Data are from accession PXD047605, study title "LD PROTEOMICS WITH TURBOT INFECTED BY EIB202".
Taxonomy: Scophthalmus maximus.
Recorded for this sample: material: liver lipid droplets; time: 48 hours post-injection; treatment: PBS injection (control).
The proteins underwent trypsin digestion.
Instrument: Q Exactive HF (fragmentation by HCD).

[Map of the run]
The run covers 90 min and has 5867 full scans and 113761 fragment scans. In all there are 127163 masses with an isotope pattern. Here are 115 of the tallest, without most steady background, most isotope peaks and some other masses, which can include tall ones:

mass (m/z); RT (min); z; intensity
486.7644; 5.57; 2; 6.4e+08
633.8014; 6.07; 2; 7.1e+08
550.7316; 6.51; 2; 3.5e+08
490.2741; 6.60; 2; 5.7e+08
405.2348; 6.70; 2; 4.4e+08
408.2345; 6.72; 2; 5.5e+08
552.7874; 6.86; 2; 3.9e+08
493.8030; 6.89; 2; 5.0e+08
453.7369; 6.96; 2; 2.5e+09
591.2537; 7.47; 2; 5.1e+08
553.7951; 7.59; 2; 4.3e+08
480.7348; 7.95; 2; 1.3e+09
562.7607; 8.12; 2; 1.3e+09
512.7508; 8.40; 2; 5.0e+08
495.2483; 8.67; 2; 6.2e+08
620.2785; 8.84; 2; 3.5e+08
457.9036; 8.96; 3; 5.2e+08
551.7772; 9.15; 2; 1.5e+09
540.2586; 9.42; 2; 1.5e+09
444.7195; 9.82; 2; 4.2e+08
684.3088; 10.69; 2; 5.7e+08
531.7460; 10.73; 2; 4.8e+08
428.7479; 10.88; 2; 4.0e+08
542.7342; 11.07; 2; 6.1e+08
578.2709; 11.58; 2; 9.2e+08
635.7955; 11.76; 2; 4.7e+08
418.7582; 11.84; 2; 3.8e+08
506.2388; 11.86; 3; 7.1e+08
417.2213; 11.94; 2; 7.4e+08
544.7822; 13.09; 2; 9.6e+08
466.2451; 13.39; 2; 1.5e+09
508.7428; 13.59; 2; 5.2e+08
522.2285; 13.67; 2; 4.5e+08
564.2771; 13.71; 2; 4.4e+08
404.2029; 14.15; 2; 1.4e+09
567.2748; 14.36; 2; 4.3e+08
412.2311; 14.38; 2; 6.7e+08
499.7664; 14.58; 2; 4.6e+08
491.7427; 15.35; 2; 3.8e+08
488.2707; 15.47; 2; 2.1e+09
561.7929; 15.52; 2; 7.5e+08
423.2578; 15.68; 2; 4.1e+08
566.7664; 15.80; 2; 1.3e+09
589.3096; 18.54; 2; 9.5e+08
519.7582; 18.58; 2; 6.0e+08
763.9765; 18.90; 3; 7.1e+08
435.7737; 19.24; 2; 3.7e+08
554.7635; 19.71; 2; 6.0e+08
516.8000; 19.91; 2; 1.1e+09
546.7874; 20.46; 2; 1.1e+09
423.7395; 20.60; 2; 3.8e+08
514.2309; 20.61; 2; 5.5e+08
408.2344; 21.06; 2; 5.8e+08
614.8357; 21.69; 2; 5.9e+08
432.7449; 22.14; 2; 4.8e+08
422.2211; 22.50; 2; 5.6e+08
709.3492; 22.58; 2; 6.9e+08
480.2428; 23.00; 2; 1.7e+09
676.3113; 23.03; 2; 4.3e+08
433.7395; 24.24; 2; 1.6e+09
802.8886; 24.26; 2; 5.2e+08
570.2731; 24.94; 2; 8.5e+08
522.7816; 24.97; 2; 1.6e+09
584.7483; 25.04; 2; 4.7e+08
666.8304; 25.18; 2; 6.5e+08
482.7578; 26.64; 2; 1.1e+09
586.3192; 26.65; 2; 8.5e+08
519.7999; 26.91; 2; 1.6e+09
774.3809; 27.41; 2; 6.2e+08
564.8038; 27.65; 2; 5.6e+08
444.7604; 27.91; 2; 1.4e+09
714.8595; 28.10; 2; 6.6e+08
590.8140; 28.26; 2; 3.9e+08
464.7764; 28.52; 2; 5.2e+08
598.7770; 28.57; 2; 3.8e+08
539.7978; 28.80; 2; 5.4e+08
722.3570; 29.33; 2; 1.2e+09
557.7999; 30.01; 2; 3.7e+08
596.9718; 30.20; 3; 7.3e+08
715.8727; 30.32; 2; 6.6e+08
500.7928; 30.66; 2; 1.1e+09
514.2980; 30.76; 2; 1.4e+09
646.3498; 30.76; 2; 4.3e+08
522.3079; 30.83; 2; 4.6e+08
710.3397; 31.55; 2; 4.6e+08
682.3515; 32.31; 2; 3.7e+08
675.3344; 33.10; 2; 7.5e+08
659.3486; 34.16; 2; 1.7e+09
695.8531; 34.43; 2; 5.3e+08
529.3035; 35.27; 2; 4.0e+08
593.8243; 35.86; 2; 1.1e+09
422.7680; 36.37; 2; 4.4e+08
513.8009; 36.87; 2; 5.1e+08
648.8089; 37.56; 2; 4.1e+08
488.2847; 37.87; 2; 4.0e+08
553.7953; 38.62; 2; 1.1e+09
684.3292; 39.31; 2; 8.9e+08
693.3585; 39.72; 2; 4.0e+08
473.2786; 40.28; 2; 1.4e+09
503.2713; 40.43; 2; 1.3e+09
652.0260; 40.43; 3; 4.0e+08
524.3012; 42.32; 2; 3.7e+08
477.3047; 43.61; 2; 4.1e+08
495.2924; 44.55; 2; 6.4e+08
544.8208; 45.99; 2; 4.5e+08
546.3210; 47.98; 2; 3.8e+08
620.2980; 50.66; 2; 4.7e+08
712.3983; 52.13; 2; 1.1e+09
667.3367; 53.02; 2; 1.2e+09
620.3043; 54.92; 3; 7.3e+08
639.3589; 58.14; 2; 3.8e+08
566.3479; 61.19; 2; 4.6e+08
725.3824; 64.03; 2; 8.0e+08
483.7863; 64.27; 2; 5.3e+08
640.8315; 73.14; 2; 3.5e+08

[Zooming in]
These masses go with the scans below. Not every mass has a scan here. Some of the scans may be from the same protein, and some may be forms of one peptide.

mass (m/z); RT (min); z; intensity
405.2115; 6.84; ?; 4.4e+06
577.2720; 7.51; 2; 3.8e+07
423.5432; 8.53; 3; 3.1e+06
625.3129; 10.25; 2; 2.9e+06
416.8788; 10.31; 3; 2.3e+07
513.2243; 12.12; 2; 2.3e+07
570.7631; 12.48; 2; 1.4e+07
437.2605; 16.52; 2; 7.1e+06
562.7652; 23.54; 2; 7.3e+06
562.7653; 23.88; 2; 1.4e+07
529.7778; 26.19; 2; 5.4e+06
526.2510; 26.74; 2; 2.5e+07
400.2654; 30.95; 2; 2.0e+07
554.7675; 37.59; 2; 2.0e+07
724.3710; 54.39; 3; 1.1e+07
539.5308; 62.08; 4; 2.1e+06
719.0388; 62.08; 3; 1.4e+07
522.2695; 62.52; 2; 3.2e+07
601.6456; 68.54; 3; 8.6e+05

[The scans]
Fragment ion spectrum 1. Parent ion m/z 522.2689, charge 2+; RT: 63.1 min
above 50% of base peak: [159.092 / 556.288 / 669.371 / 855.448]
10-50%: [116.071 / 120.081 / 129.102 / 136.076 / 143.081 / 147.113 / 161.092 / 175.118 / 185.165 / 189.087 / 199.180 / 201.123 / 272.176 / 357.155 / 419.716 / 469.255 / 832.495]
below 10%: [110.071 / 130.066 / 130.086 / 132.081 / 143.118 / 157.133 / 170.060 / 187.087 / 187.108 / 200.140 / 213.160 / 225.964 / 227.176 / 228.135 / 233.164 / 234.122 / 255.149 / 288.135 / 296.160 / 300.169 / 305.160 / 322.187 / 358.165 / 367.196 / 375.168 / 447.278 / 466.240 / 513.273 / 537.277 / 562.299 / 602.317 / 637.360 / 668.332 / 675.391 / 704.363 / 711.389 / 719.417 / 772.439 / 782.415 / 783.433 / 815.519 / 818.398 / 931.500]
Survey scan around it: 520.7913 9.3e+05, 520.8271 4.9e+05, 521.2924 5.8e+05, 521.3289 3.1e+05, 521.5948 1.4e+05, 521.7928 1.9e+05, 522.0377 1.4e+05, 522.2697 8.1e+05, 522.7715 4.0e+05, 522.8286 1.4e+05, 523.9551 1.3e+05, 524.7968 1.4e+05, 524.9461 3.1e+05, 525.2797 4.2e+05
Peptide matches: {"STWISFFR": "99%"}
Source protein: Amine oxidase (F2P81_014458, A0A6A4SJ03)
Assignments: 120.081 Imm-F, 159.092 Imm-W, 161.092 a2, 175.118 y1, 189.087 b2, 201.123 internal IS, 272.176 internal WI-CO, 288.135 internal TW, 300.169 internal WI, 305.160 y2-NH3, 322.187 y2, 357.155 b3-H2O, 375.168 b3, 419.716 y6-NH3++, 469.255 y3, 556.288 y4, 669.371 y5, 855.448 y6

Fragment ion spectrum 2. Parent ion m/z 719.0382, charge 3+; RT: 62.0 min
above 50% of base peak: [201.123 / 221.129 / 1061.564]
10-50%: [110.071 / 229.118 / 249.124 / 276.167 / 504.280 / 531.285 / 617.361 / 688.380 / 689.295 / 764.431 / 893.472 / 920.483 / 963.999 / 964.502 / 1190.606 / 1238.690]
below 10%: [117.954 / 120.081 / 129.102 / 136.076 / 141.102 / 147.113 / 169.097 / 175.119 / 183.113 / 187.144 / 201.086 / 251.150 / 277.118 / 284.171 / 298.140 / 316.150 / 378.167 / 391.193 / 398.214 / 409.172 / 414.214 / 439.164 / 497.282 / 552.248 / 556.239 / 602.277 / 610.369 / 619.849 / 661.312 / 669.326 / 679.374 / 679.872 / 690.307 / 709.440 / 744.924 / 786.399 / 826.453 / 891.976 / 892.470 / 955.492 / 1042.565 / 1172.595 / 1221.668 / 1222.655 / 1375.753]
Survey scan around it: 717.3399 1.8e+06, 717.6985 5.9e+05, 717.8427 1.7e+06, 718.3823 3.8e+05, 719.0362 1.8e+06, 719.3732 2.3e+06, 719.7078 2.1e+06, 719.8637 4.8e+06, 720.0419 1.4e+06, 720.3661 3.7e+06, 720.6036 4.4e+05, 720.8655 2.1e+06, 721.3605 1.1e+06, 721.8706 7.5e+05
Peptide matches: {"DLSGMYIHPVGFEVLVNHK": "99%"}
Source protein: Amine oxidase (F2P81_014458, A0A6A4SJ03)
Assignments: 110.071 Imm-H, 120.081 Imm-F, 129.102 y1-H2O, 136.076 Imm-Y, 147.113 y1, 201.123 a2, 229.118 b2, 249.124 internal FE-CO, 251.150 internal IH, 277.118 internal FE, 284.171 y2, 298.140 b3-H2O, 316.150 b3, 398.214 y3, 414.214 internal YIH, 439.164 internal SGMY, 497.282 y4, 610.369 y5, 619.849 y11++, 679.374 y12-H2O++, 679.872 y12-NH3++, 688.380 y12++, 709.440 y6, 744.924 y13++, 826.453 y14++, 891.976 y15++, 892.470 y15++ isotope, 920.483 y16++, 955.492 y17-NH3++, 963.999 y17++, 964.502 y17++ isotope, 1042.565 y9, 1221.668 y11-NH3, 1238.690 y11, 1375.753 y12

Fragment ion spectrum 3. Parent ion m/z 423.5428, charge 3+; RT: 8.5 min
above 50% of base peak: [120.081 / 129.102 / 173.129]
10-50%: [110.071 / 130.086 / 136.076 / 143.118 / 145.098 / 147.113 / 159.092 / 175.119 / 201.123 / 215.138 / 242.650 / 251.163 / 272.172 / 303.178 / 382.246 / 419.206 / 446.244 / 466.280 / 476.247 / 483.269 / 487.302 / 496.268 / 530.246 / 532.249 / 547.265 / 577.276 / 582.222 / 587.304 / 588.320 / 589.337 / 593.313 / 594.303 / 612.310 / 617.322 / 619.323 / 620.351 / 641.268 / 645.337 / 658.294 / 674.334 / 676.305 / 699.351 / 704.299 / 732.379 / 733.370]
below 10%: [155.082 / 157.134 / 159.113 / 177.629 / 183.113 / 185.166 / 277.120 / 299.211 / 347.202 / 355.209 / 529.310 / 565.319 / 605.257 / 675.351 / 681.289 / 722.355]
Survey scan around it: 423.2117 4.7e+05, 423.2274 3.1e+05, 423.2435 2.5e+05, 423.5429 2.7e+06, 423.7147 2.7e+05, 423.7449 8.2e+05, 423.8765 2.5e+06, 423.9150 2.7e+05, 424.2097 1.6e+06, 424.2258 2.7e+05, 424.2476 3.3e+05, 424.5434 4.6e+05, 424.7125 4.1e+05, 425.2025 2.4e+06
Peptide matches: {"KLGM[+15.9949]FEQM[+15.9949]PR": "99%"}
Source protein: Amine oxidase (F2P81_014458, A0A6A4SJ03)
Assignments: 120.081 Imm-F, 175.119 y1, 272.172 y2, 299.211 b3, 355.209 y3-CH4SO, 382.246 b4-CH4SO, 419.206 y3, 446.244 b4, 483.269 y4-CH4SO, 529.310 b5-CH4SO, 547.265 y4, 565.319 a5, 593.313 b5, 612.310 y5-CH4SO, 658.294 y5-H2O, 676.305 y5, 722.355 b6

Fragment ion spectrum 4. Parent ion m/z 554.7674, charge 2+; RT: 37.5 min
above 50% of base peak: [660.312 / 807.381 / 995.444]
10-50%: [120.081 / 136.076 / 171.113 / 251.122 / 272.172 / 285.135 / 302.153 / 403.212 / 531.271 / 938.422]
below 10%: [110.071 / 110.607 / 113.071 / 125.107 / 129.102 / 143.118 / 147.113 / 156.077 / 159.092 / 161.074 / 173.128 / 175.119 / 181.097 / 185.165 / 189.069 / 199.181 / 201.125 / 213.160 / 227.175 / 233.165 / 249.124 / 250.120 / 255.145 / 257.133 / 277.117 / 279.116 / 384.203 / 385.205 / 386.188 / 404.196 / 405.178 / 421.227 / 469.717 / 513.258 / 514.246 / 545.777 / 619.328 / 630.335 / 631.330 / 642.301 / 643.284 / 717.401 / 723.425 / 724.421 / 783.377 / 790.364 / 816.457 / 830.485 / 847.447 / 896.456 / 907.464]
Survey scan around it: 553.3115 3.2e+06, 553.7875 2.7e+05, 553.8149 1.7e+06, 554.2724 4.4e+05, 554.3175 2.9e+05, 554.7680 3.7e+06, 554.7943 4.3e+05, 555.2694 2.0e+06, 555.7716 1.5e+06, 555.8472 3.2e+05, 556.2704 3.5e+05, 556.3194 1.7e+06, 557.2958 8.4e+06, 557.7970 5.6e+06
Peptide matches: {"LGMFEQMPR": "99%"}
Source protein: Amine oxidase (F2P81_014458, A0A6A4SJ03)
Assignments: 120.081 Imm-F, 143.118 a2, 161.074 internal GM-CO, 171.113 b2, 175.119 y1, 189.069 internal GM, 249.124 internal FE-CO, 251.122 internal MF-CO, 255.145 y2-NH3, 272.172 y2, 277.117 internal FE, 279.116 internal MF, 302.153 b3, 386.188 y3-NH3, 403.212 y3, 404.196 y6++, 405.178 internal FEQ, 469.717 y7++, 513.258 y4-H2O, 514.246 y4-NH3, 531.271 y4, 642.301 y5-H2O, 643.284 y5-NH3, 660.312 y5, 807.381 y6, 938.422 y7, 995.444 y8

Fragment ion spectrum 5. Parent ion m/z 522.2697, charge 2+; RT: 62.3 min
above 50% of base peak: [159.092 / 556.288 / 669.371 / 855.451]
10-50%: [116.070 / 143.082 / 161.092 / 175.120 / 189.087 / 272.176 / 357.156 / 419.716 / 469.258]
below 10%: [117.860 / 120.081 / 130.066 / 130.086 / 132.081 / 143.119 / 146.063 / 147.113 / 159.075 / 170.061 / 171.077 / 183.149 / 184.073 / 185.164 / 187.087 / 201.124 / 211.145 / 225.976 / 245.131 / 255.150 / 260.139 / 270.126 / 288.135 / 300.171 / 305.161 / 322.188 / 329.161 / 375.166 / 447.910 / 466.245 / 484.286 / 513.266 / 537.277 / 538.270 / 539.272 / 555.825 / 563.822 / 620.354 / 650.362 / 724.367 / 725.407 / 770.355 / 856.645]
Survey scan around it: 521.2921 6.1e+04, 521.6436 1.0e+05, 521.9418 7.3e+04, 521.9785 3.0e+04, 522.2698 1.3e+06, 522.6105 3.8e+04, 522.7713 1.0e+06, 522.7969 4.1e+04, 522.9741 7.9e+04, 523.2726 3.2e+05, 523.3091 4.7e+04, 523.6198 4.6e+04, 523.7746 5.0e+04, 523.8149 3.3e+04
Same precursor as scan 1. Shared peaks include that scan's b2, b3, y1, y2, y3, y4, y5 and y6.
Peptide matches: {"STWISFFR": "99%"}
Source protein: Amine oxidase (F2P81_014458, A0A6A4SJ03)
Assignments: 120.081 Imm-F, 159.092 Imm-W, 161.092 a2, 171.077 b2-H2O, 175.120 y1, 189.087 b2, 201.124 internal IS, 260.139 internal TW-CO, 270.126 internal TW-H2O, 272.176 internal WI-CO, 288.135 internal TW, 300.171 internal WI, 305.161 y2-NH3, 322.188 y2, 357.156 b3-H2O, 375.166 b3, 419.716 y6-NH3++, 469.258 y3, 513.266 parent-H2O++, 556.288 y4, 669.371 y5, 855.451 y6

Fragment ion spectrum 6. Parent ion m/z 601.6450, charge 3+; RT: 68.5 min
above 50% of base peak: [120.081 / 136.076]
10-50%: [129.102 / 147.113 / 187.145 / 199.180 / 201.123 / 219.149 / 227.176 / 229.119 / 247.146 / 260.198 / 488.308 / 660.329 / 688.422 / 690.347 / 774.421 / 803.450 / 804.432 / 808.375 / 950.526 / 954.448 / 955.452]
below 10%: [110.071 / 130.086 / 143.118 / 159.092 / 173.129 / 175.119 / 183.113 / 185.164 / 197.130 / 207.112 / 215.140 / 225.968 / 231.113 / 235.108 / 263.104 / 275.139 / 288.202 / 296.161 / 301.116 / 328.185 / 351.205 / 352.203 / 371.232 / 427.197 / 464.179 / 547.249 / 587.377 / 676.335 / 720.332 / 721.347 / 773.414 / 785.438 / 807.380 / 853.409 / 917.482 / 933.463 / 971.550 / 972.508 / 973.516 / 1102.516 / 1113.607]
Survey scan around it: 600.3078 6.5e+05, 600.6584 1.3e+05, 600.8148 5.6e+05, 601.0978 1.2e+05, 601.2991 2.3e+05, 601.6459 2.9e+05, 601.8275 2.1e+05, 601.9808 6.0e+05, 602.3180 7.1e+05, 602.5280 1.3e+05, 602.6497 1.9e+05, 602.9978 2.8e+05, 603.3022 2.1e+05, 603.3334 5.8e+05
Peptide matches: {"LLYN[+0.9840]GQYFDTVVELK": "85%"}
Source protein: Amine oxidase (F2P81_014458, A0A6A4SJ03)
Assignments: 120.081 Imm-F, 129.102 y1-H2O, 130.086 y1-NH3, 136.076 Imm-Y, 147.113 y1, 173.129 internal TV-CO, 183.113 internal TV-H2O, 199.180 a2, 201.123 internal TV, 227.176 b2, 229.119 internal VE, 235.108 internal FD-CO, 260.198 y2, 263.104 internal FD, 301.116 internal N[+0.9840]GQ, 328.185 internal VVE, 371.232 y3-H2O, 464.179 internal YN[+0.9840]GQ, 488.308 y4, 587.377 y5, 688.422 y6, 690.347 b6, 785.438 y7-H2O, 803.450 y7, 853.409 b7, 950.526 y8

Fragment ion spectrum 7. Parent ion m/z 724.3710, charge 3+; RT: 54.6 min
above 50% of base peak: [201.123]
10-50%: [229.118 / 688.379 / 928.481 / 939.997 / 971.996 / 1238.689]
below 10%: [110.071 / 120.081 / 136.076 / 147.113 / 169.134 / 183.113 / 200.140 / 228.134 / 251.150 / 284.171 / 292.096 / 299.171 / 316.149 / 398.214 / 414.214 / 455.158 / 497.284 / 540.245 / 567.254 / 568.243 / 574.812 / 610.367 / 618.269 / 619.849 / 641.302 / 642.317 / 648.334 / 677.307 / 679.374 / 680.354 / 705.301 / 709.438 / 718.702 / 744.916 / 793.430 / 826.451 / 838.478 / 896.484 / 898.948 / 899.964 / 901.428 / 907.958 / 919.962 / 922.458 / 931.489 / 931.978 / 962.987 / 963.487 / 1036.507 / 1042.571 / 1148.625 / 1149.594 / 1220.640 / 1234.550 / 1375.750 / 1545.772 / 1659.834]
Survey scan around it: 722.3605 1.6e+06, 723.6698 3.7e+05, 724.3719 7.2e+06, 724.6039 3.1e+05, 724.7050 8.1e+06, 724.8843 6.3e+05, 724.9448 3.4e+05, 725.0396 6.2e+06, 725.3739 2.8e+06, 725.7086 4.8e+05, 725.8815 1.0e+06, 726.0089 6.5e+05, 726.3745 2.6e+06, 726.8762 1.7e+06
Against scan 2, this peptide measures about 16.00 Da heavier. Shared peaks include that scan's y6, y9, y11, y11++, y12, y12++, y13++ and y14++. Shifted by that mass, divided by the ion's charge: that scan's y15++ to 899.964, y16++ to 928.481, y17++ to 971.996.
Peptide matches: {"DLSGM[+15.9949]YIHPVGFEVLVNHK": "99%"}
Source protein: Amine oxidase (F2P81_014458, A0A6A4SJ03)
Assignments: 110.071 Imm-H, 120.081 Imm-F, 136.076 Imm-Y, 147.113 y1, 201.123 a2, 229.118 b2, 251.150 internal IH, 284.171 y2, 292.096 internal SGM[+15.9949], 316.149 b3, 398.214 y3, 414.214 internal YIH, 455.158 internal SGM[+15.9949]Y, 497.284 y4, 610.367 y5, 619.849 y11++, 648.334 y17+++, 679.374 y12-H2O++, 688.379 y12++, 709.438 y6, 744.916 y13++, 826.451 y14++, 838.478 y7, 896.484 y16-CH4SO++, 899.964 y15++, 919.962 y16-NH3++, 928.481 y16++, 939.997 y17-CH4SO++, 962.987 y17-H2O++, 963.487 y17-NH3++, 971.996 y17++, 1042.571 y9, 1238.689 y11, 1375.750 y12

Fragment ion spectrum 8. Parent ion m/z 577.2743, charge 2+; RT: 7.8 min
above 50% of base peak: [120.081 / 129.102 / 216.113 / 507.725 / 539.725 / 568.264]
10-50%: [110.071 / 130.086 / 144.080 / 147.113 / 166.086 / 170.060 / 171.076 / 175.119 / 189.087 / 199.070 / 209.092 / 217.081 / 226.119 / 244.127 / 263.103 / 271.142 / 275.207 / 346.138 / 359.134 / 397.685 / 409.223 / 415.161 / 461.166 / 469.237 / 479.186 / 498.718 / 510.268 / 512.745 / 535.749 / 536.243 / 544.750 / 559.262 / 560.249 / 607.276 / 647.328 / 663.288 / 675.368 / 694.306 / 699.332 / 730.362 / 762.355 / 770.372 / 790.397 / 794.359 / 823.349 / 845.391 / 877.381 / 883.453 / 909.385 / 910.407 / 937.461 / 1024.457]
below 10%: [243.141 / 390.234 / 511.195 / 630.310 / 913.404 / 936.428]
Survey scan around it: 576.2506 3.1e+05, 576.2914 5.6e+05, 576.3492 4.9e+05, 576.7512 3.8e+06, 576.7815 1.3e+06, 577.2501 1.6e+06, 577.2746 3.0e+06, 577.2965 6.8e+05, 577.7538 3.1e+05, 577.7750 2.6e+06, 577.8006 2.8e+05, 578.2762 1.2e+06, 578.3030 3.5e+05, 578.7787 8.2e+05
Peptide matches: {"ESFDVGEDKK": "99%"}
Source protein: Amine oxidase (F2P81_014458, A0A6A4SJ03)
Assignments: 120.081 Imm-F, 129.102 y1-H2O, 130.086 y1-NH3, 147.113 y1, 189.087 a2, 199.070 b2-H2O, 217.081 b2, 275.207 y2, 346.138 b3-H2O, 390.234 y3, 461.166 b4-H2O, 469.237 y8++, 479.186 b4, 512.745 y9++, 559.262 y5-NH3, 568.264 parent-H2O++, 675.368 y6, 790.397 y7, 937.461 y8

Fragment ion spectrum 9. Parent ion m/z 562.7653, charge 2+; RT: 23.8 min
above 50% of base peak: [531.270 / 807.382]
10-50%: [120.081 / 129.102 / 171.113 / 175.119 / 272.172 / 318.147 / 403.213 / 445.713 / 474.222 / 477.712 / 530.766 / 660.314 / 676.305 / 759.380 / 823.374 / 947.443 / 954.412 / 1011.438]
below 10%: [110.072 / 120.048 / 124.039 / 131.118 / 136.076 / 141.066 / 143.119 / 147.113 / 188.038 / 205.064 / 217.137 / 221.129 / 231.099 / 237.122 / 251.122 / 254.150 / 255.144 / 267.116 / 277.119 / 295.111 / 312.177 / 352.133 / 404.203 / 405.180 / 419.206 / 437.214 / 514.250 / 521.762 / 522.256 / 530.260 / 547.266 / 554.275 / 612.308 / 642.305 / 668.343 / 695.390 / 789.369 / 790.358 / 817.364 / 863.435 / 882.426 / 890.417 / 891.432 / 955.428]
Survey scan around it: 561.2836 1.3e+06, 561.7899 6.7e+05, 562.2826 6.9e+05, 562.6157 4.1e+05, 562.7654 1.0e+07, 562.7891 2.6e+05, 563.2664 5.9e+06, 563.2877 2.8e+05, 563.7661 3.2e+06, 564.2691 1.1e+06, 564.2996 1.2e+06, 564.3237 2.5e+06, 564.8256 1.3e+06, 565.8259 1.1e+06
Relative to scan 4, this peptide measures about 16.00 Da heavier. Shared peaks include scan 4's b2, y1, y2, y3, y4, y5 and y6. Shifted by that mass, divided by the ion's charge: scan 4's b3 to 318.147, y7 to 954.412, y7++ to 477.712, y8 to 1011.438.
Peptide matches: {"LGM[+15.9949]FEQMPR": "99%"}
Source protein: Amine oxidase (F2P81_014458, A0A6A4SJ03)
Assignments: 120.081 Imm-F, 143.119 a2, 171.113 b2, 175.119 y1, 205.064 internal GM[+15.9949], 254.150 b3-CH4SO, 255.144 y2-NH3, 267.116 internal M[+15.9949]F-CO, 272.172 y2, 277.119 internal FE, 295.111 internal M[+15.9949]F, 318.147 b3, 352.133 internal GM[+15.9949]F, 403.213 y3, 405.180 internal FEQ, 445.713 y7-CH4SO++, 477.712 y7++, 514.250 y4-NH3, 530.260 b5-CH4SO, 530.766 parent-CH4SO++, 531.270 y4, 642.305 y5-H2O, 660.314 y5, 789.369 y6-H2O, 790.358 y6-NH3, 807.382 y6, 890.417 y7-CH4SO, 947.443 y8-CH4SO, 954.412 y7, 1011.438 y8

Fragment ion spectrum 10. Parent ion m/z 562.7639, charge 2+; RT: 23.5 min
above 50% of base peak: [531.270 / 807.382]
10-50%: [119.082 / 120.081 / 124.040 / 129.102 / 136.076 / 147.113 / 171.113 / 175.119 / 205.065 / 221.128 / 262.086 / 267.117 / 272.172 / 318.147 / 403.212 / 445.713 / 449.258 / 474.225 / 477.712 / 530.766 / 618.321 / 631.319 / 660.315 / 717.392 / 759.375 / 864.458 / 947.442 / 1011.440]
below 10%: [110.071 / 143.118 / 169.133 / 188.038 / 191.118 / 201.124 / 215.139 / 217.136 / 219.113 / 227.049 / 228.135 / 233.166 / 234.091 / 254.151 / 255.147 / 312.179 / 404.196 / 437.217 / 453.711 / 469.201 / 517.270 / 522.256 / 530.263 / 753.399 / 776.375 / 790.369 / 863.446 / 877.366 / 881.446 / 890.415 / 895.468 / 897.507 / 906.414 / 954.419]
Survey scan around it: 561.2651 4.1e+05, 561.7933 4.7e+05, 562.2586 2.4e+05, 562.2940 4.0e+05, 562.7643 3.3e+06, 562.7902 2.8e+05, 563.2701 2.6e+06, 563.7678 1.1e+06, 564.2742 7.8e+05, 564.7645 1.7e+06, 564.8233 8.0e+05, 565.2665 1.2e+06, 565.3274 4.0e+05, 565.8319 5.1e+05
Same precursor as scan 9 and at about the same time. The peaks in common include scan 9's y2, y3, y4, y5, y6, y7, y7++ and y8.
Peptide matches: {"LGM[+15.9949]FEQMPR": "99%"}
Source protein: Amine oxidase (F2P81_014458, A0A6A4SJ03)
Assignments: 120.081 Imm-F, 143.118 a2, 171.113 b2, 175.119 y1, 205.065 internal GM[+15.9949], 254.151 b3-CH4SO, 255.147 y2-NH3, 272.172 y2, 318.147 b3, 403.212 y3, 404.196 y6++, 445.713 y7-CH4SO++, 469.201 y7-NH3++, 477.712 y7++, 530.263 b5-CH4SO, 530.766 parent-CH4SO++, 531.270 y4, 660.315 y5, 807.382 y6, 890.415 y7-CH4SO, 947.442 y8-CH4SO, 954.419 y7, 1011.440 y8

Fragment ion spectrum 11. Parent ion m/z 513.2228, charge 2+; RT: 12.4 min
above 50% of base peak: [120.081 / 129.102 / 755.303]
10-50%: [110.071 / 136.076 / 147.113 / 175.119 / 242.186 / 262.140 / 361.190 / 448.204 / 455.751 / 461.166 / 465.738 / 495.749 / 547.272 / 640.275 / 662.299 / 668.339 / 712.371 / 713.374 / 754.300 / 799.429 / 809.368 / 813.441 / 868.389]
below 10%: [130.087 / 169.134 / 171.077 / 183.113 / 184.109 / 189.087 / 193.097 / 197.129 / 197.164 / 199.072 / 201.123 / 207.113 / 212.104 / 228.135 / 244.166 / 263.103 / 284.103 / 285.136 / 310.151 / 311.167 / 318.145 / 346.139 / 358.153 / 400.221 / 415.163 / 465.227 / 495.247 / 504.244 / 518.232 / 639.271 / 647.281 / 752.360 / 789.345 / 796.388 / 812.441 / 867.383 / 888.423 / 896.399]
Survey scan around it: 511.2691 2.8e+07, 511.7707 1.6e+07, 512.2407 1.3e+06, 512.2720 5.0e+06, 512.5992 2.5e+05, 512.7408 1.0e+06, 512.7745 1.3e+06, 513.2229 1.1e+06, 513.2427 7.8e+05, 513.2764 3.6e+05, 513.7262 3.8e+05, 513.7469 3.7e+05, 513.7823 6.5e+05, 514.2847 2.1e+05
Against scan 8, this peptide measures about 128.10 Da lighter. The peaks in common include scan 8's y1. Moved by the same mass: scan 8's y6 to 547.272 (y5 here), y7 to 662.299 (y6 here), y8 to 809.368 (y7 here).
Peptide matches: {"ESFDVGEDK": "99%"}
Source protein: Amine oxidase (F2P81_014458, A0A6A4SJ03)
Assignments: 120.081 Imm-F, 129.102 y1-H2O, 130.087 y1-NH3, 147.113 y1, 189.087 a2, 199.072 b2-H2O, 262.140 y2, 346.139 b3-H2O, 448.204 y4, 461.166 b4-H2O, 547.272 y5, 662.299 y6, 809.368 y7, 896.399 y8

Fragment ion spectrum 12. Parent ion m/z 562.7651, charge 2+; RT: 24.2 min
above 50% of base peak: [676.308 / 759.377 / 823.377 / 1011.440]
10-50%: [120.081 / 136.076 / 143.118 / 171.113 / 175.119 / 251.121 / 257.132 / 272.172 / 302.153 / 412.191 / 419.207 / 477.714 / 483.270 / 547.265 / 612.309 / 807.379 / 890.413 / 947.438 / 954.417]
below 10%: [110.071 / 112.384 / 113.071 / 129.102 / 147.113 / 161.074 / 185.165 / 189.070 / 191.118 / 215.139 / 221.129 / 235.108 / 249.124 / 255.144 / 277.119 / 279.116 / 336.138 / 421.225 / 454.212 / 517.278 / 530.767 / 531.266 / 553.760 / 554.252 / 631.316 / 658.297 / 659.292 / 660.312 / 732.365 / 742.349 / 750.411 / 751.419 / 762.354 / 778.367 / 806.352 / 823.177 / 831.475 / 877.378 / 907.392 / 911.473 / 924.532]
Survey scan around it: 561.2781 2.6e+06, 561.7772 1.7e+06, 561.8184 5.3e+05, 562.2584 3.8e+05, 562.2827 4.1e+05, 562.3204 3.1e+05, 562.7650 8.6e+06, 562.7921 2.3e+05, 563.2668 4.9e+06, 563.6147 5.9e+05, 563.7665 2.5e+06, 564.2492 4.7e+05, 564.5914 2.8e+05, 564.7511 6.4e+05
Same precursor as scan 9 and at about the same time. A modification may sit on another residue here, which would move the fragments between the two sites. Recurring here: scan 9's b2, y1, y2, y7, y7++ and y8.
Peptide matches: {"LGMFEQM[+15.9949]PR": "99%"}
Source protein: Amine oxidase (F2P81_014458, A0A6A4SJ03)
Assignments: 120.081 Imm-F, 143.118 a2, 161.074 internal GM-CO, 171.113 b2, 175.119 y1, 189.070 internal GM, 249.124 internal FE-CO, 251.121 internal MF-CO, 255.144 y2-NH3, 272.172 y2, 277.119 internal FE, 279.116 internal MF, 302.153 b3, 336.138 internal GMF, 412.191 y6++, 419.207 y3, 477.714 y7++, 483.270 y4-CH4SO, 530.767 parent-CH4SO++, 531.266 parent-CH4SO++ isotope, 547.265 y4, 553.760 parent-H2O++, 554.252 parent-NH3++, 612.309 y5-CH4SO, 658.297 y5-H2O, 676.308 y5, 759.377 y6-CH4SO, 806.352 y6-NH3, 823.377 y6, 890.413 y7-CH4SO, 947.438 y8-CH4SO, 954.417 y7, 1011.440 y8

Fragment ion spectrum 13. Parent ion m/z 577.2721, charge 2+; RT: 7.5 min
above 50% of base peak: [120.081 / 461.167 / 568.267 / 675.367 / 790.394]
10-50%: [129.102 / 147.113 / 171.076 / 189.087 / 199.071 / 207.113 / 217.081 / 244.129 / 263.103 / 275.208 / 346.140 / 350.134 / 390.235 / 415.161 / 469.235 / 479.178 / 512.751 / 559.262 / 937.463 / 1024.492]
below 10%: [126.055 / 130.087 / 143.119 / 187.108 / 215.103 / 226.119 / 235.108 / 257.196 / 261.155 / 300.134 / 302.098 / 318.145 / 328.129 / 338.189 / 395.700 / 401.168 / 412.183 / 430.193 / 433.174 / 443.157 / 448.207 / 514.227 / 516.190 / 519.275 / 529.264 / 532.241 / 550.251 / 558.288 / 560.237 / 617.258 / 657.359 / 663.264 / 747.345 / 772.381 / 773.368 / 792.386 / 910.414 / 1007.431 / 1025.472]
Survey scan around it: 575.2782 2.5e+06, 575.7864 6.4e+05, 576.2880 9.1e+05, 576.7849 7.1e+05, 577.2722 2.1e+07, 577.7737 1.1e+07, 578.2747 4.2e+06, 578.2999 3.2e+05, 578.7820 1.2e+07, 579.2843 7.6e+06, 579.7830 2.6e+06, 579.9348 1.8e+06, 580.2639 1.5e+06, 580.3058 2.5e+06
The same precursor as scan 8 and at about the same time. The peaks in common include scan 8's y1, y2, y3, y6, y7, y8, y8++ and y9++.
Peptide matches: {"ESFDVGEDKK": "99%"}
Source protein: Amine oxidase (F2P81_014458, A0A6A4SJ03)
Assignments: 120.081 Imm-F, 129.102 y1-H2O, 130.087 y1-NH3, 147.113 y1, 187.108 internal DV-CO, 189.087 a2, 199.071 b2-H2O, 207.113 internal SF-CO, 215.103 internal DV, 217.081 b2, 235.108 internal SF, 244.129 internal DK, 257.196 y2-H2O, 263.103 internal FD, 275.208 y2, 302.098 internal GED, 338.189 y6++, 346.140 b3-H2O, 350.134 internal SFD, 390.235 y3, 395.700 y7++, 401.168 internal DVGE, 430.193 internal GEDK, 461.167 b4-H2O, 469.235 y8++, 479.178 b4, 512.751 y9++, 519.275 y4, 558.288 y5-H2O, 560.237 b5-H2O, 568.267 parent-H2O++, 617.258 b6-H2O, 657.359 y6-H2O, 675.367 y6, 772.381 y7-H2O, 773.368 y7-NH3, 790.394 y7, 937.463 y8, 1007.431 b9, 1024.492 y9

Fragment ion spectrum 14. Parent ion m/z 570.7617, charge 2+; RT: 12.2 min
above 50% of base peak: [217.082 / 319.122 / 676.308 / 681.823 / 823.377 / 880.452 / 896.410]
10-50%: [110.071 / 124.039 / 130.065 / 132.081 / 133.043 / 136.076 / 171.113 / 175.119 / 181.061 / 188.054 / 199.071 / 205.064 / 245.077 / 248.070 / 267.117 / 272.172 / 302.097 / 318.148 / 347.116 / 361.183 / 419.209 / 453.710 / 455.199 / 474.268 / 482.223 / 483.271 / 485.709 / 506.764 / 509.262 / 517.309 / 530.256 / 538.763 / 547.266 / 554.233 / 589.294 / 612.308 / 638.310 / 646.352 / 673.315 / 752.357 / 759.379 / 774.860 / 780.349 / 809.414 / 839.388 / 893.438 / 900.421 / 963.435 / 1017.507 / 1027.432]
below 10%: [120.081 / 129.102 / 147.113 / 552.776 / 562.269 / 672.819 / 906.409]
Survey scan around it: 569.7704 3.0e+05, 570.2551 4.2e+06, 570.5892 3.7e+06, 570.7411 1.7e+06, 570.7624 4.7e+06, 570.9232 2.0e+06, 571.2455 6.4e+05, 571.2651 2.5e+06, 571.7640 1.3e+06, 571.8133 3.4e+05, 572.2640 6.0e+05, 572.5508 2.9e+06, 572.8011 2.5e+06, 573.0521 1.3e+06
Compared with scan 9, this peptide measures about 15.99 Da heavier. The peaks in common include that scan's b2, b3, y1 and y2. Moved by the same mass, divided by the ion's charge: scan 9's y3 to 419.209, y4 to 547.266, y5 to 676.308, y6 to 823.377, y7++ to 485.709.
Peptide matches: {"LGM[+15.9949]FEQM[+15.9949]PR": "99%"}
Source protein: Amine oxidase (F2P81_014458, A0A6A4SJ03)
Assignments: 120.081 Imm-F, 171.113 b2, 175.119 y1, 272.172 y2, 318.148 b3, 419.209 y3, 453.710 y7-CH4SO++, 485.709 y7++, 538.763 parent-CH4SO++, 547.266 y4, 612.308 y5-CH4SO, 676.308 y5, 759.379 y6-CH4SO, 823.377 y6, 906.409 y7-CH4SO, 963.435 y8-CH4SO, 1027.432 y8
Probable co-eluting peptide: C[+57.0215]WSGNSHAYETIQR (3+, m/z 570.25): 347.116 b2, 517.309 y4, 646.352 y5, 809.414 y6, 880.452 y7, 1017.507 y8

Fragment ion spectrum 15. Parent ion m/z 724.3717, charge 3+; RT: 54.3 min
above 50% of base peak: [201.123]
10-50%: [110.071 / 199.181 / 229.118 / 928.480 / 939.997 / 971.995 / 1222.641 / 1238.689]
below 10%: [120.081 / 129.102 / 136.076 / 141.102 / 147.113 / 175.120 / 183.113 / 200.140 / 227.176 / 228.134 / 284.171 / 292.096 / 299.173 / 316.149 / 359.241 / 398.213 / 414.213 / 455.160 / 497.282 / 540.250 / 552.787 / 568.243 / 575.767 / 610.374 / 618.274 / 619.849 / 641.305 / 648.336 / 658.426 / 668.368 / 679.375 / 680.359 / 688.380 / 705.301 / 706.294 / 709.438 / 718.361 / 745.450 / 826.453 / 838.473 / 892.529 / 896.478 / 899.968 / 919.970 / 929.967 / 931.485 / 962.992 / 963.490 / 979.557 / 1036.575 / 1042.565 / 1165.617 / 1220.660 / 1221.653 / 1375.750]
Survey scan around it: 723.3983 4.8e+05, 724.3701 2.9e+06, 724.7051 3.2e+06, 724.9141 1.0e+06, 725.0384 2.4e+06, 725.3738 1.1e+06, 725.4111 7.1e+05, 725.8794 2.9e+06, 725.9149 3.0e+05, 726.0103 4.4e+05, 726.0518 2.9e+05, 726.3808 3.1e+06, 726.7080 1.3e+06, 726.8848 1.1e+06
Same precursor as scan 7 and at about the same time. Shared peaks include that scan's y11++, y12, y12++, y14++, y15++, y16++, y17++ and y17+++.
Peptide matches: {"DLSGM[+15.9949]YIHPVGFEVLVNHK": "99%"}
Source protein: Amine oxidase (F2P81_014458, A0A6A4SJ03)
Assignments: 110.071 Imm-H, 120.081 Imm-F, 129.102 y1-H2O, 136.076 Imm-Y, 147.113 y1, 201.123 a2, 229.118 b2, 284.171 y2, 292.096 internal SGM[+15.9949], 316.149 b3, 398.213 y3, 414.213 internal YIH, 455.160 internal SGM[+15.9949]Y, 497.282 y4, 610.374 y5, 619.849 y11++, 648.336 y17+++, 679.375 y12-H2O++, 688.380 y12++, 709.438 y6, 718.361 parent-H2O+++, 826.453 y14++, 838.473 y7, 896.478 y16-CH4SO++, 899.968 y15++, 919.970 y16-NH3++, 928.480 y16++, 939.997 y17-CH4SO++, 962.992 y17-H2O++, 963.490 y17-NH3++, 971.995 y17++, 1042.565 y9, 1221.653 y11-NH3, 1238.689 y11, 1375.750 y12
Probable co-eluting peptide: ILGEGSFSTVVLAR (2+, m/z 724.91): 175.120 y1, 227.176 b2, 359.241 y3, 658.426 y6, 892.529 y8, 979.557 y9, 1036.575 y10, 1165.617 y11, 1222.641 y12

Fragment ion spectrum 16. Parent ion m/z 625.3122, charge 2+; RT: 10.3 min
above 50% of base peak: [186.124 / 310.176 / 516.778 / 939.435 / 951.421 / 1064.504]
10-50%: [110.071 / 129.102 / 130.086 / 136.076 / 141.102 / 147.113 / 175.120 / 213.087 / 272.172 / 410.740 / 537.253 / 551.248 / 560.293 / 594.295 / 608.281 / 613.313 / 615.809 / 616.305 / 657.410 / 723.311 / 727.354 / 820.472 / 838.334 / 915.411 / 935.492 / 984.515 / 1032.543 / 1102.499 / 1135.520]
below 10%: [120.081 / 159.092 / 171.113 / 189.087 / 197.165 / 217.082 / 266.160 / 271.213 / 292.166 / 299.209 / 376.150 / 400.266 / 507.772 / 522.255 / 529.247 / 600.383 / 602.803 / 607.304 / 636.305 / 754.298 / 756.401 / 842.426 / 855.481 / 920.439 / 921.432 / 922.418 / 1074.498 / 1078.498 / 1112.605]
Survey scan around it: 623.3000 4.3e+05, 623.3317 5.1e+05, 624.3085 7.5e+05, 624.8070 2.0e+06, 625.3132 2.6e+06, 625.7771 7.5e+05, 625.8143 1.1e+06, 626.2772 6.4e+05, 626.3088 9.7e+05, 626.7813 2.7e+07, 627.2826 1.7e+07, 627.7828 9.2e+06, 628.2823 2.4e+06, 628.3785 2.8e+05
Peptide matches: {"ESPDYGSLKPR via the M+1 peak": "90%"}
Source protein: Amine oxidase (F2P81_014458, A0A6A4SJ03)
Assignments: 136.076 Imm-Y, 175.120 y1, 189.087 a2, 217.082 b2, 272.172 y2, 376.150 internal PDY, 400.266 y3, 410.740 y7++, 507.772 y9-H2O++, 516.778 y9++, 529.247 b10-NH3++, 560.293 y10++, 600.383 y5, 615.809 parent-H2O++, 616.305 parent-NH3++, 657.410 y6, 820.472 y7, 935.492 y8, 1032.543 y9, 1074.498 b10

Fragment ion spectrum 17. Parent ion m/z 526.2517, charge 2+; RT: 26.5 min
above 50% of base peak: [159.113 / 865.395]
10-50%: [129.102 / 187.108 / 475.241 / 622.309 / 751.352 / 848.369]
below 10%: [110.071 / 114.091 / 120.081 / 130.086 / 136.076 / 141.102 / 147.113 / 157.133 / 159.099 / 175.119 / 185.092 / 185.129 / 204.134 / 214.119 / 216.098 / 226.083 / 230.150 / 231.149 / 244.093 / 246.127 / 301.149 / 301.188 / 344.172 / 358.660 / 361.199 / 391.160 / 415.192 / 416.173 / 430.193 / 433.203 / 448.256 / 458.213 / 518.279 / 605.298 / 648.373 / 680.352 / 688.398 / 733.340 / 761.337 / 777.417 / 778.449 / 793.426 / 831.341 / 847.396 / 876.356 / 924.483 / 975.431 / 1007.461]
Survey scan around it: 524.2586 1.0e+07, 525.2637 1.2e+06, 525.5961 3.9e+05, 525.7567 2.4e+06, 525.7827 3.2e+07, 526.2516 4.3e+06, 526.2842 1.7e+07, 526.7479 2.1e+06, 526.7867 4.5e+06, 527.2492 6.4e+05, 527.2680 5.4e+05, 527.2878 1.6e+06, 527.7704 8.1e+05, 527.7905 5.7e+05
Peptide matches: {"SVNEFNWR": "99%"}
Source protein: Amine oxidase (F2P81_014458, A0A6A4SJ03)
Assignments: 120.081 Imm-F, 159.113 a2, 175.119 y1, 187.108 b2, 214.119 internal VN, 216.098 internal NE-CO, 226.083 internal NE-H2O, 244.093 internal NE, 301.149 b3, 344.172 y2-NH3, 361.199 y2, 391.160 internal NEF, 430.193 b4, 433.203 y6++, 458.213 y3-NH3, 475.241 y3, 622.309 y4, 733.340 y5-H2O, 751.352 y5, 848.369 y6-NH3, 865.395 y6
Probable co-eluting peptide: KFESLFPGK (2+, m/z 526.79): 147.113 y1, 204.134 y2, 301.188 y3, 448.256 y4, 648.373 y6, 777.417 y7, 924.483 y8

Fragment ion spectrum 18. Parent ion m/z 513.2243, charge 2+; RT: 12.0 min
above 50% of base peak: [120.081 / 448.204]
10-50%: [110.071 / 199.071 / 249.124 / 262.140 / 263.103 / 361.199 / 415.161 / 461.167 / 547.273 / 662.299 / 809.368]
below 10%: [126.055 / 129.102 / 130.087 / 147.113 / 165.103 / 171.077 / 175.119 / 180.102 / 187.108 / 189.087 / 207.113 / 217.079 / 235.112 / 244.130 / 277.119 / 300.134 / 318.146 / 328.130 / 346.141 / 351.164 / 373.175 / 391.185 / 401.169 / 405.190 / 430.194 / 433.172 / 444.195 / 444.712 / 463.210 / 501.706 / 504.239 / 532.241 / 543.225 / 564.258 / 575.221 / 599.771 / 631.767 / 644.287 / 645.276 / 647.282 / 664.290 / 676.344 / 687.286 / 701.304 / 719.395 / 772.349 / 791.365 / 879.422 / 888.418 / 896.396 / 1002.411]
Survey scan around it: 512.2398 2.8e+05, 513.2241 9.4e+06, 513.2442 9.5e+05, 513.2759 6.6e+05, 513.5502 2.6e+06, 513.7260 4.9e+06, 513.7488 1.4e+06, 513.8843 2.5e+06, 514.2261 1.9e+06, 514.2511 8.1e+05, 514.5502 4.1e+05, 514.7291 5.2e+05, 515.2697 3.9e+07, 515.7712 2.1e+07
Same precursor as scan 11 and at about the same time. Shared peaks include scan 11's y1, y2, y4, y5, y6, y7 and y8.
Peptide matches: {"ESFDVGEDK": "99%"}
Source protein: Amine oxidase (F2P81_014458, A0A6A4SJ03)
Assignments: 120.081 Imm-F, 129.102 y1-H2O, 130.087 y1-NH3, 147.113 y1, 189.087 a2, 199.071 b2-H2O, 217.079 b2, 244.130 y2-H2O, 262.140 y2, 263.103 internal FD, 346.141 b3-H2O, 373.175 y3-H2O, 391.185 y3, 401.169 internal DVGE, 405.190 y7++, 430.194 y4-H2O, 448.204 y4, 461.167 b4-H2O, 547.273 y5, 644.287 y6-H2O, 645.276 y6-NH3, 662.299 y6, 809.368 y7, 896.396 y8
Probable co-eluting peptide: FELM[+15.9949]DDAHTC[+57.0215]QR (3+, m/z 513.55): 175.119 y1, 277.119 b2, 463.210 y3, 564.258 y4, 772.349 y6, 1002.411 y8

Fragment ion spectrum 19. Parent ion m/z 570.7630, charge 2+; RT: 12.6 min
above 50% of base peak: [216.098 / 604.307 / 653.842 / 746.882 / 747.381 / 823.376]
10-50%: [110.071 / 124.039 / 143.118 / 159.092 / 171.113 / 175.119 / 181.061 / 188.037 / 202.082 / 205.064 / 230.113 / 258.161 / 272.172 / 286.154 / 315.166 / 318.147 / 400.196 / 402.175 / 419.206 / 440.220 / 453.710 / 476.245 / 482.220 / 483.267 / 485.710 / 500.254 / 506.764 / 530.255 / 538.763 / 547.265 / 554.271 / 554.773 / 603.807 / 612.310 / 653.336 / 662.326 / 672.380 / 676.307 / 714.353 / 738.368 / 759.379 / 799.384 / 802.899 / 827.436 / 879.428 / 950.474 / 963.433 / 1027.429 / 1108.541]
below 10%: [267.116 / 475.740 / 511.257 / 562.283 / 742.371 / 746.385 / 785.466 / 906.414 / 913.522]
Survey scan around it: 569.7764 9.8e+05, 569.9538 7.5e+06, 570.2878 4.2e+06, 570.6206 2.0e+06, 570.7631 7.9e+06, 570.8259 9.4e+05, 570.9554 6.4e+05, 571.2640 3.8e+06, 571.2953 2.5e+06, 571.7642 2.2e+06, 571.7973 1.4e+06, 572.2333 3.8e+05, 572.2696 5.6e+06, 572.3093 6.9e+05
Same precursor as scan 14 and at about the same time. The peaks in common include that scan's y1, y2, y3, y4, y5, y6, y7++ and y8.
Peptide matches: {"LGM[+15.9949]FEQM[+15.9949]PR": "99%"}
Source protein: Amine oxidase (F2P81_014458, A0A6A4SJ03)
Assignments: 143.118 a2, 171.113 b2, 175.119 y1, 272.172 y2, 318.147 b3, 419.206 y3, 453.710 y7-CH4SO++, 483.267 y4-CH4SO, 485.710 y7++, 538.763 parent-CH4SO++, 547.265 y4, 612.310 y5-CH4SO, 676.307 y5, 759.379 y6-CH4SO, 823.376 y6, 906.414 y7-CH4SO, 963.433 y8-CH4SO, 1027.429 y8
Probable co-eluting peptide: AASLHWTAER (2+, m/z 571.30): 230.113 b3, 476.245 y4, 662.326 y5, 799.384 y6

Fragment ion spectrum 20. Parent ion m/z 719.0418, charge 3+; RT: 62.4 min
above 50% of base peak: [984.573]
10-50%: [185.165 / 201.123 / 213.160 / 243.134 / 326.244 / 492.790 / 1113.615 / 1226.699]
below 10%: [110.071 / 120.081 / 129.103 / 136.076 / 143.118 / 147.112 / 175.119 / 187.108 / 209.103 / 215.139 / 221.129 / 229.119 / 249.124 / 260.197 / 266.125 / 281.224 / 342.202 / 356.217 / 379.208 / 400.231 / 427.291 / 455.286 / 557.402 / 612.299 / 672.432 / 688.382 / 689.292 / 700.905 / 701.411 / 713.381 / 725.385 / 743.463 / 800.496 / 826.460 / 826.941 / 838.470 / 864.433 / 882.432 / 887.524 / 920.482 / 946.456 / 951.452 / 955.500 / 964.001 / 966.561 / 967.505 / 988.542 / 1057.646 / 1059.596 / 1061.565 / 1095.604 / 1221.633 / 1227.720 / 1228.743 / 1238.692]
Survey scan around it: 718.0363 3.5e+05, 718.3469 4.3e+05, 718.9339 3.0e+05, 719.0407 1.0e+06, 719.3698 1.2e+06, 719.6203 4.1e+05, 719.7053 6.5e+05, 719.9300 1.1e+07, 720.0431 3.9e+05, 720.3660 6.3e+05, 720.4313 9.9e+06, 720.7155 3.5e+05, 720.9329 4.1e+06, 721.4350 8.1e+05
Same precursor as scan 2 and at about the same time. The peaks in common include scan 2's b2, y1, y11, y12++, y14++, y16++ and y17++.
Peptide matches: {"DLSGMYIHPVGFEVLVNHK": "90%"}
Source protein: Amine oxidase (F2P81_014458, A0A6A4SJ03)
Assignments: 110.071 Imm-H, 120.081 Imm-F, 129.103 y1-H2O, 136.076 Imm-Y, 147.112 y1, 201.123 a2, 229.119 b2, 688.382 y12++, 826.460 y14++, 838.470 y7, 920.482 y16++, 955.500 y17-NH3++, 964.001 y17++, 1238.692 y11
Probable co-eluting peptide: LVLEPSGADIALLK (2+, m/z 719.93): 213.160 b2, 260.197 y2, 326.244 b3, 455.286 b4, 557.402 y5, 672.432 y6, 743.463 y7, 887.524 y9, 984.573 y10, 1113.615 y11, 1226.699 y12

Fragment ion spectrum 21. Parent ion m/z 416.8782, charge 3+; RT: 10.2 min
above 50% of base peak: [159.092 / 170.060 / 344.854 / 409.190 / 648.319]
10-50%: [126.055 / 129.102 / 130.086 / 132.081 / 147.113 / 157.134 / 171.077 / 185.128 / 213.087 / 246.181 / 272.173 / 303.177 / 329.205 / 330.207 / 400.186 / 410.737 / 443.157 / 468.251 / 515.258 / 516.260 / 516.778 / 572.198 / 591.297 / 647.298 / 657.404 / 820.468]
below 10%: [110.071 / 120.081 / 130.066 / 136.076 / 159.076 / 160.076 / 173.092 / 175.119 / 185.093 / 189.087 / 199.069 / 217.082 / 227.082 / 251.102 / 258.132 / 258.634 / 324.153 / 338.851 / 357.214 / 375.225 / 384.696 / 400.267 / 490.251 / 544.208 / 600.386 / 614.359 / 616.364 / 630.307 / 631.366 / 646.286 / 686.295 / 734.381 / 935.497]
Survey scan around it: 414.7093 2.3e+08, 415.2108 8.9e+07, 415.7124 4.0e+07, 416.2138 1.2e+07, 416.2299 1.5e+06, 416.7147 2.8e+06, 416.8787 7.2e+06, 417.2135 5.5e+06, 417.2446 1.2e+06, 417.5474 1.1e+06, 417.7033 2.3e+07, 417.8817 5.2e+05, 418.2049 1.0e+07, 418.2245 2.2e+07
Peptide matches: {"ESPDYGSLKPR": "99%"}
Source protein: Amine oxidase (F2P81_014458, A0A6A4SJ03)
Assignments: 136.076 Imm-Y, 175.119 y1, 189.087 a2, 199.069 b2-H2O, 217.082 b2, 272.173 y2, 329.205 y6++, 344.854 y9+++, 400.267 y3, 410.737 y7++, 468.251 y8++, 516.778 y9++, 600.386 y5, 657.404 y6, 820.468 y7, 935.497 y8
Probable co-eluting peptide: WGTDEVK (2+, m/z 417.70): 147.113 y1, 246.181 y2, 375.225 y3, 490.251 y4, 591.297 y5, 648.319 y6

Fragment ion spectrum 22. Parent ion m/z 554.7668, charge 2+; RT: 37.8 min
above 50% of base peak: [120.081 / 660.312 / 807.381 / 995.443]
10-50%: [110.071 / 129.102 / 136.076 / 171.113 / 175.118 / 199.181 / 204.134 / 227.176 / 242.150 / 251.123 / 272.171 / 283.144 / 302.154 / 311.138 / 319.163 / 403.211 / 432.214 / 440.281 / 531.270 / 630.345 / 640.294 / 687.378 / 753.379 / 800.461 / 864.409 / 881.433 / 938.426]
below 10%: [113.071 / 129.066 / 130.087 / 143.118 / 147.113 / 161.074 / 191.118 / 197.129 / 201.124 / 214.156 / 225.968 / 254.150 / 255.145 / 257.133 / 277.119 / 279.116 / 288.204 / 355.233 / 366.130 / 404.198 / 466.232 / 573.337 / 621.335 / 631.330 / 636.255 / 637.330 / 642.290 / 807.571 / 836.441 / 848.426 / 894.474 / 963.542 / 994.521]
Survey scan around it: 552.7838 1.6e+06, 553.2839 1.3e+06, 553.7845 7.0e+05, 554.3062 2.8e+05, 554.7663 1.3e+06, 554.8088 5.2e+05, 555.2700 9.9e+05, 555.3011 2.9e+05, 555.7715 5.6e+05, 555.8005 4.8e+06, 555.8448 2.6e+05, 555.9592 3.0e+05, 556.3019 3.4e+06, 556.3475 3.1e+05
Same precursor as scan 4 and at about the same time. The peaks in common include that scan's y2, y3, y4, y5, y6, y6++, y7 and y8.
Peptide matches: {"LGMFEQMPR": "99%"}
Source protein: Amine oxidase (F2P81_014458, A0A6A4SJ03)
Assignments: 120.081 Imm-F, 143.118 a2, 171.113 b2, 175.118 y1, 251.123 internal MF-CO, 255.145 y2-NH3, 272.171 y2, 277.119 internal FE, 279.116 internal MF, 302.154 b3, 403.211 y3, 404.198 y6++, 531.270 y4, 660.312 y5, 807.381 y6, 938.426 y7, 995.443 y8

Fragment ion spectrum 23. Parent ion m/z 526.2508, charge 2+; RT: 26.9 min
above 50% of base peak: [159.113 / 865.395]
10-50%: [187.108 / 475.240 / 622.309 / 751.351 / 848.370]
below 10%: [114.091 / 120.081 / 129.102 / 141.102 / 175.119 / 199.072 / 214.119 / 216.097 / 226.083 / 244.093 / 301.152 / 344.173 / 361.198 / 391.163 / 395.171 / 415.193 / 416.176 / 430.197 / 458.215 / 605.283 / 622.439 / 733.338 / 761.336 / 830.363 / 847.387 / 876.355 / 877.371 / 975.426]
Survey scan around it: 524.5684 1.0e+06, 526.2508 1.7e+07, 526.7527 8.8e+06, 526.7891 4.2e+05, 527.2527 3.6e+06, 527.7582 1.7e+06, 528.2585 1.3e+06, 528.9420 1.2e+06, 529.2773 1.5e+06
Same precursor as scan 17 and at about the same time. Recurring here: that scan's b3, b4, y1, y2, y3, y4, y5 and y6.
Peptide matches: {"SVNEFNWR": "99%"}
Source protein: Amine oxidase (F2P81_014458, A0A6A4SJ03)
Assignments: 120.081 Imm-F, 159.113 a2, 175.119 y1, 187.108 b2, 214.119 internal VN, 216.097 internal NE-CO, 226.083 internal NE-H2O, 244.093 internal NE, 301.152 b3, 344.173 y2-NH3, 361.198 y2, 391.163 internal NEF, 430.197 b4, 458.215 y3-NH3, 475.240 y3, 605.283 y4-NH3, 622.309 y4, 733.338 y5-H2O, 751.351 y5, 847.387 y6-H2O, 848.370 y6-NH3, 865.395 y6

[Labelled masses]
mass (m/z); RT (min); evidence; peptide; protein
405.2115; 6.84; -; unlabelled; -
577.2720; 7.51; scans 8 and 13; ESFDVGEDKK; Amine oxidase (A0A6A4SJ03)
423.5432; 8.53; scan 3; KLGM[+15.9949]FEQM[+15.9949]PR; Amine oxidase (A0A6A4SJ03)
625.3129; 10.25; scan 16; ESPDYGSLKPR via the M+1 peak; Amine oxidase (A0A6A4SJ03)
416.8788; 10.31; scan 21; ESPDYGSLKPR; Amine oxidase (A0A6A4SJ03)
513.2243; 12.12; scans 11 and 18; ESFDVGEDK; Amine oxidase (A0A6A4SJ03)
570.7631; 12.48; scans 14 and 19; LGM[+15.9949]FEQM[+15.9949]PR; Amine oxidase (A0A6A4SJ03)
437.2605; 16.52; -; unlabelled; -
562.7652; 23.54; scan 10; LGM[+15.9949]FEQMPR; Amine oxidase (A0A6A4SJ03)
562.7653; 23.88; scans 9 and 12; LGMFEQM[+15.9949]PR; Amine oxidase (A0A6A4SJ03)
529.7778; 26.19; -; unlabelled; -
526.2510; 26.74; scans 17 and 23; SVNEFNWR; Amine oxidase (A0A6A4SJ03)
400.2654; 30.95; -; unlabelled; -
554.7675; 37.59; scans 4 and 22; LGMFEQMPR; Amine oxidase (A0A6A4SJ03)
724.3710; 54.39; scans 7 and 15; DLSGM[+15.9949]YIHPVGFEVLVNHK; Amine oxidase (A0A6A4SJ03)
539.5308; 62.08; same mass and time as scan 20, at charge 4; DLSGMYIHPVGFEVLVNHK; Amine oxidase (A0A6A4SJ03)
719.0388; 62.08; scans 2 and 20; DLSGMYIHPVGFEVLVNHK; Amine oxidase (A0A6A4SJ03)
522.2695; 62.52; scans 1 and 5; STWISFFR; Amine oxidase (A0A6A4SJ03)
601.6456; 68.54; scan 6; LLYN[+0.9840]GQYFDTVVELK; Amine oxidase (A0A6A4SJ03)

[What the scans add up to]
- Scans 1, 2, 3, 4, 5, 6, 7, 8, 9, 10, 11, 12, 13, 14, 15, 16, 17, 18, 19, 20, 21, 22 and 23: 9 peptides of Amine oxidase (F2P81_014458, A0A6A4SJ03). These scans cover residues 1451-1469, 1477-1511, 1515-1529 and 1544-1554 of its 2018 residues.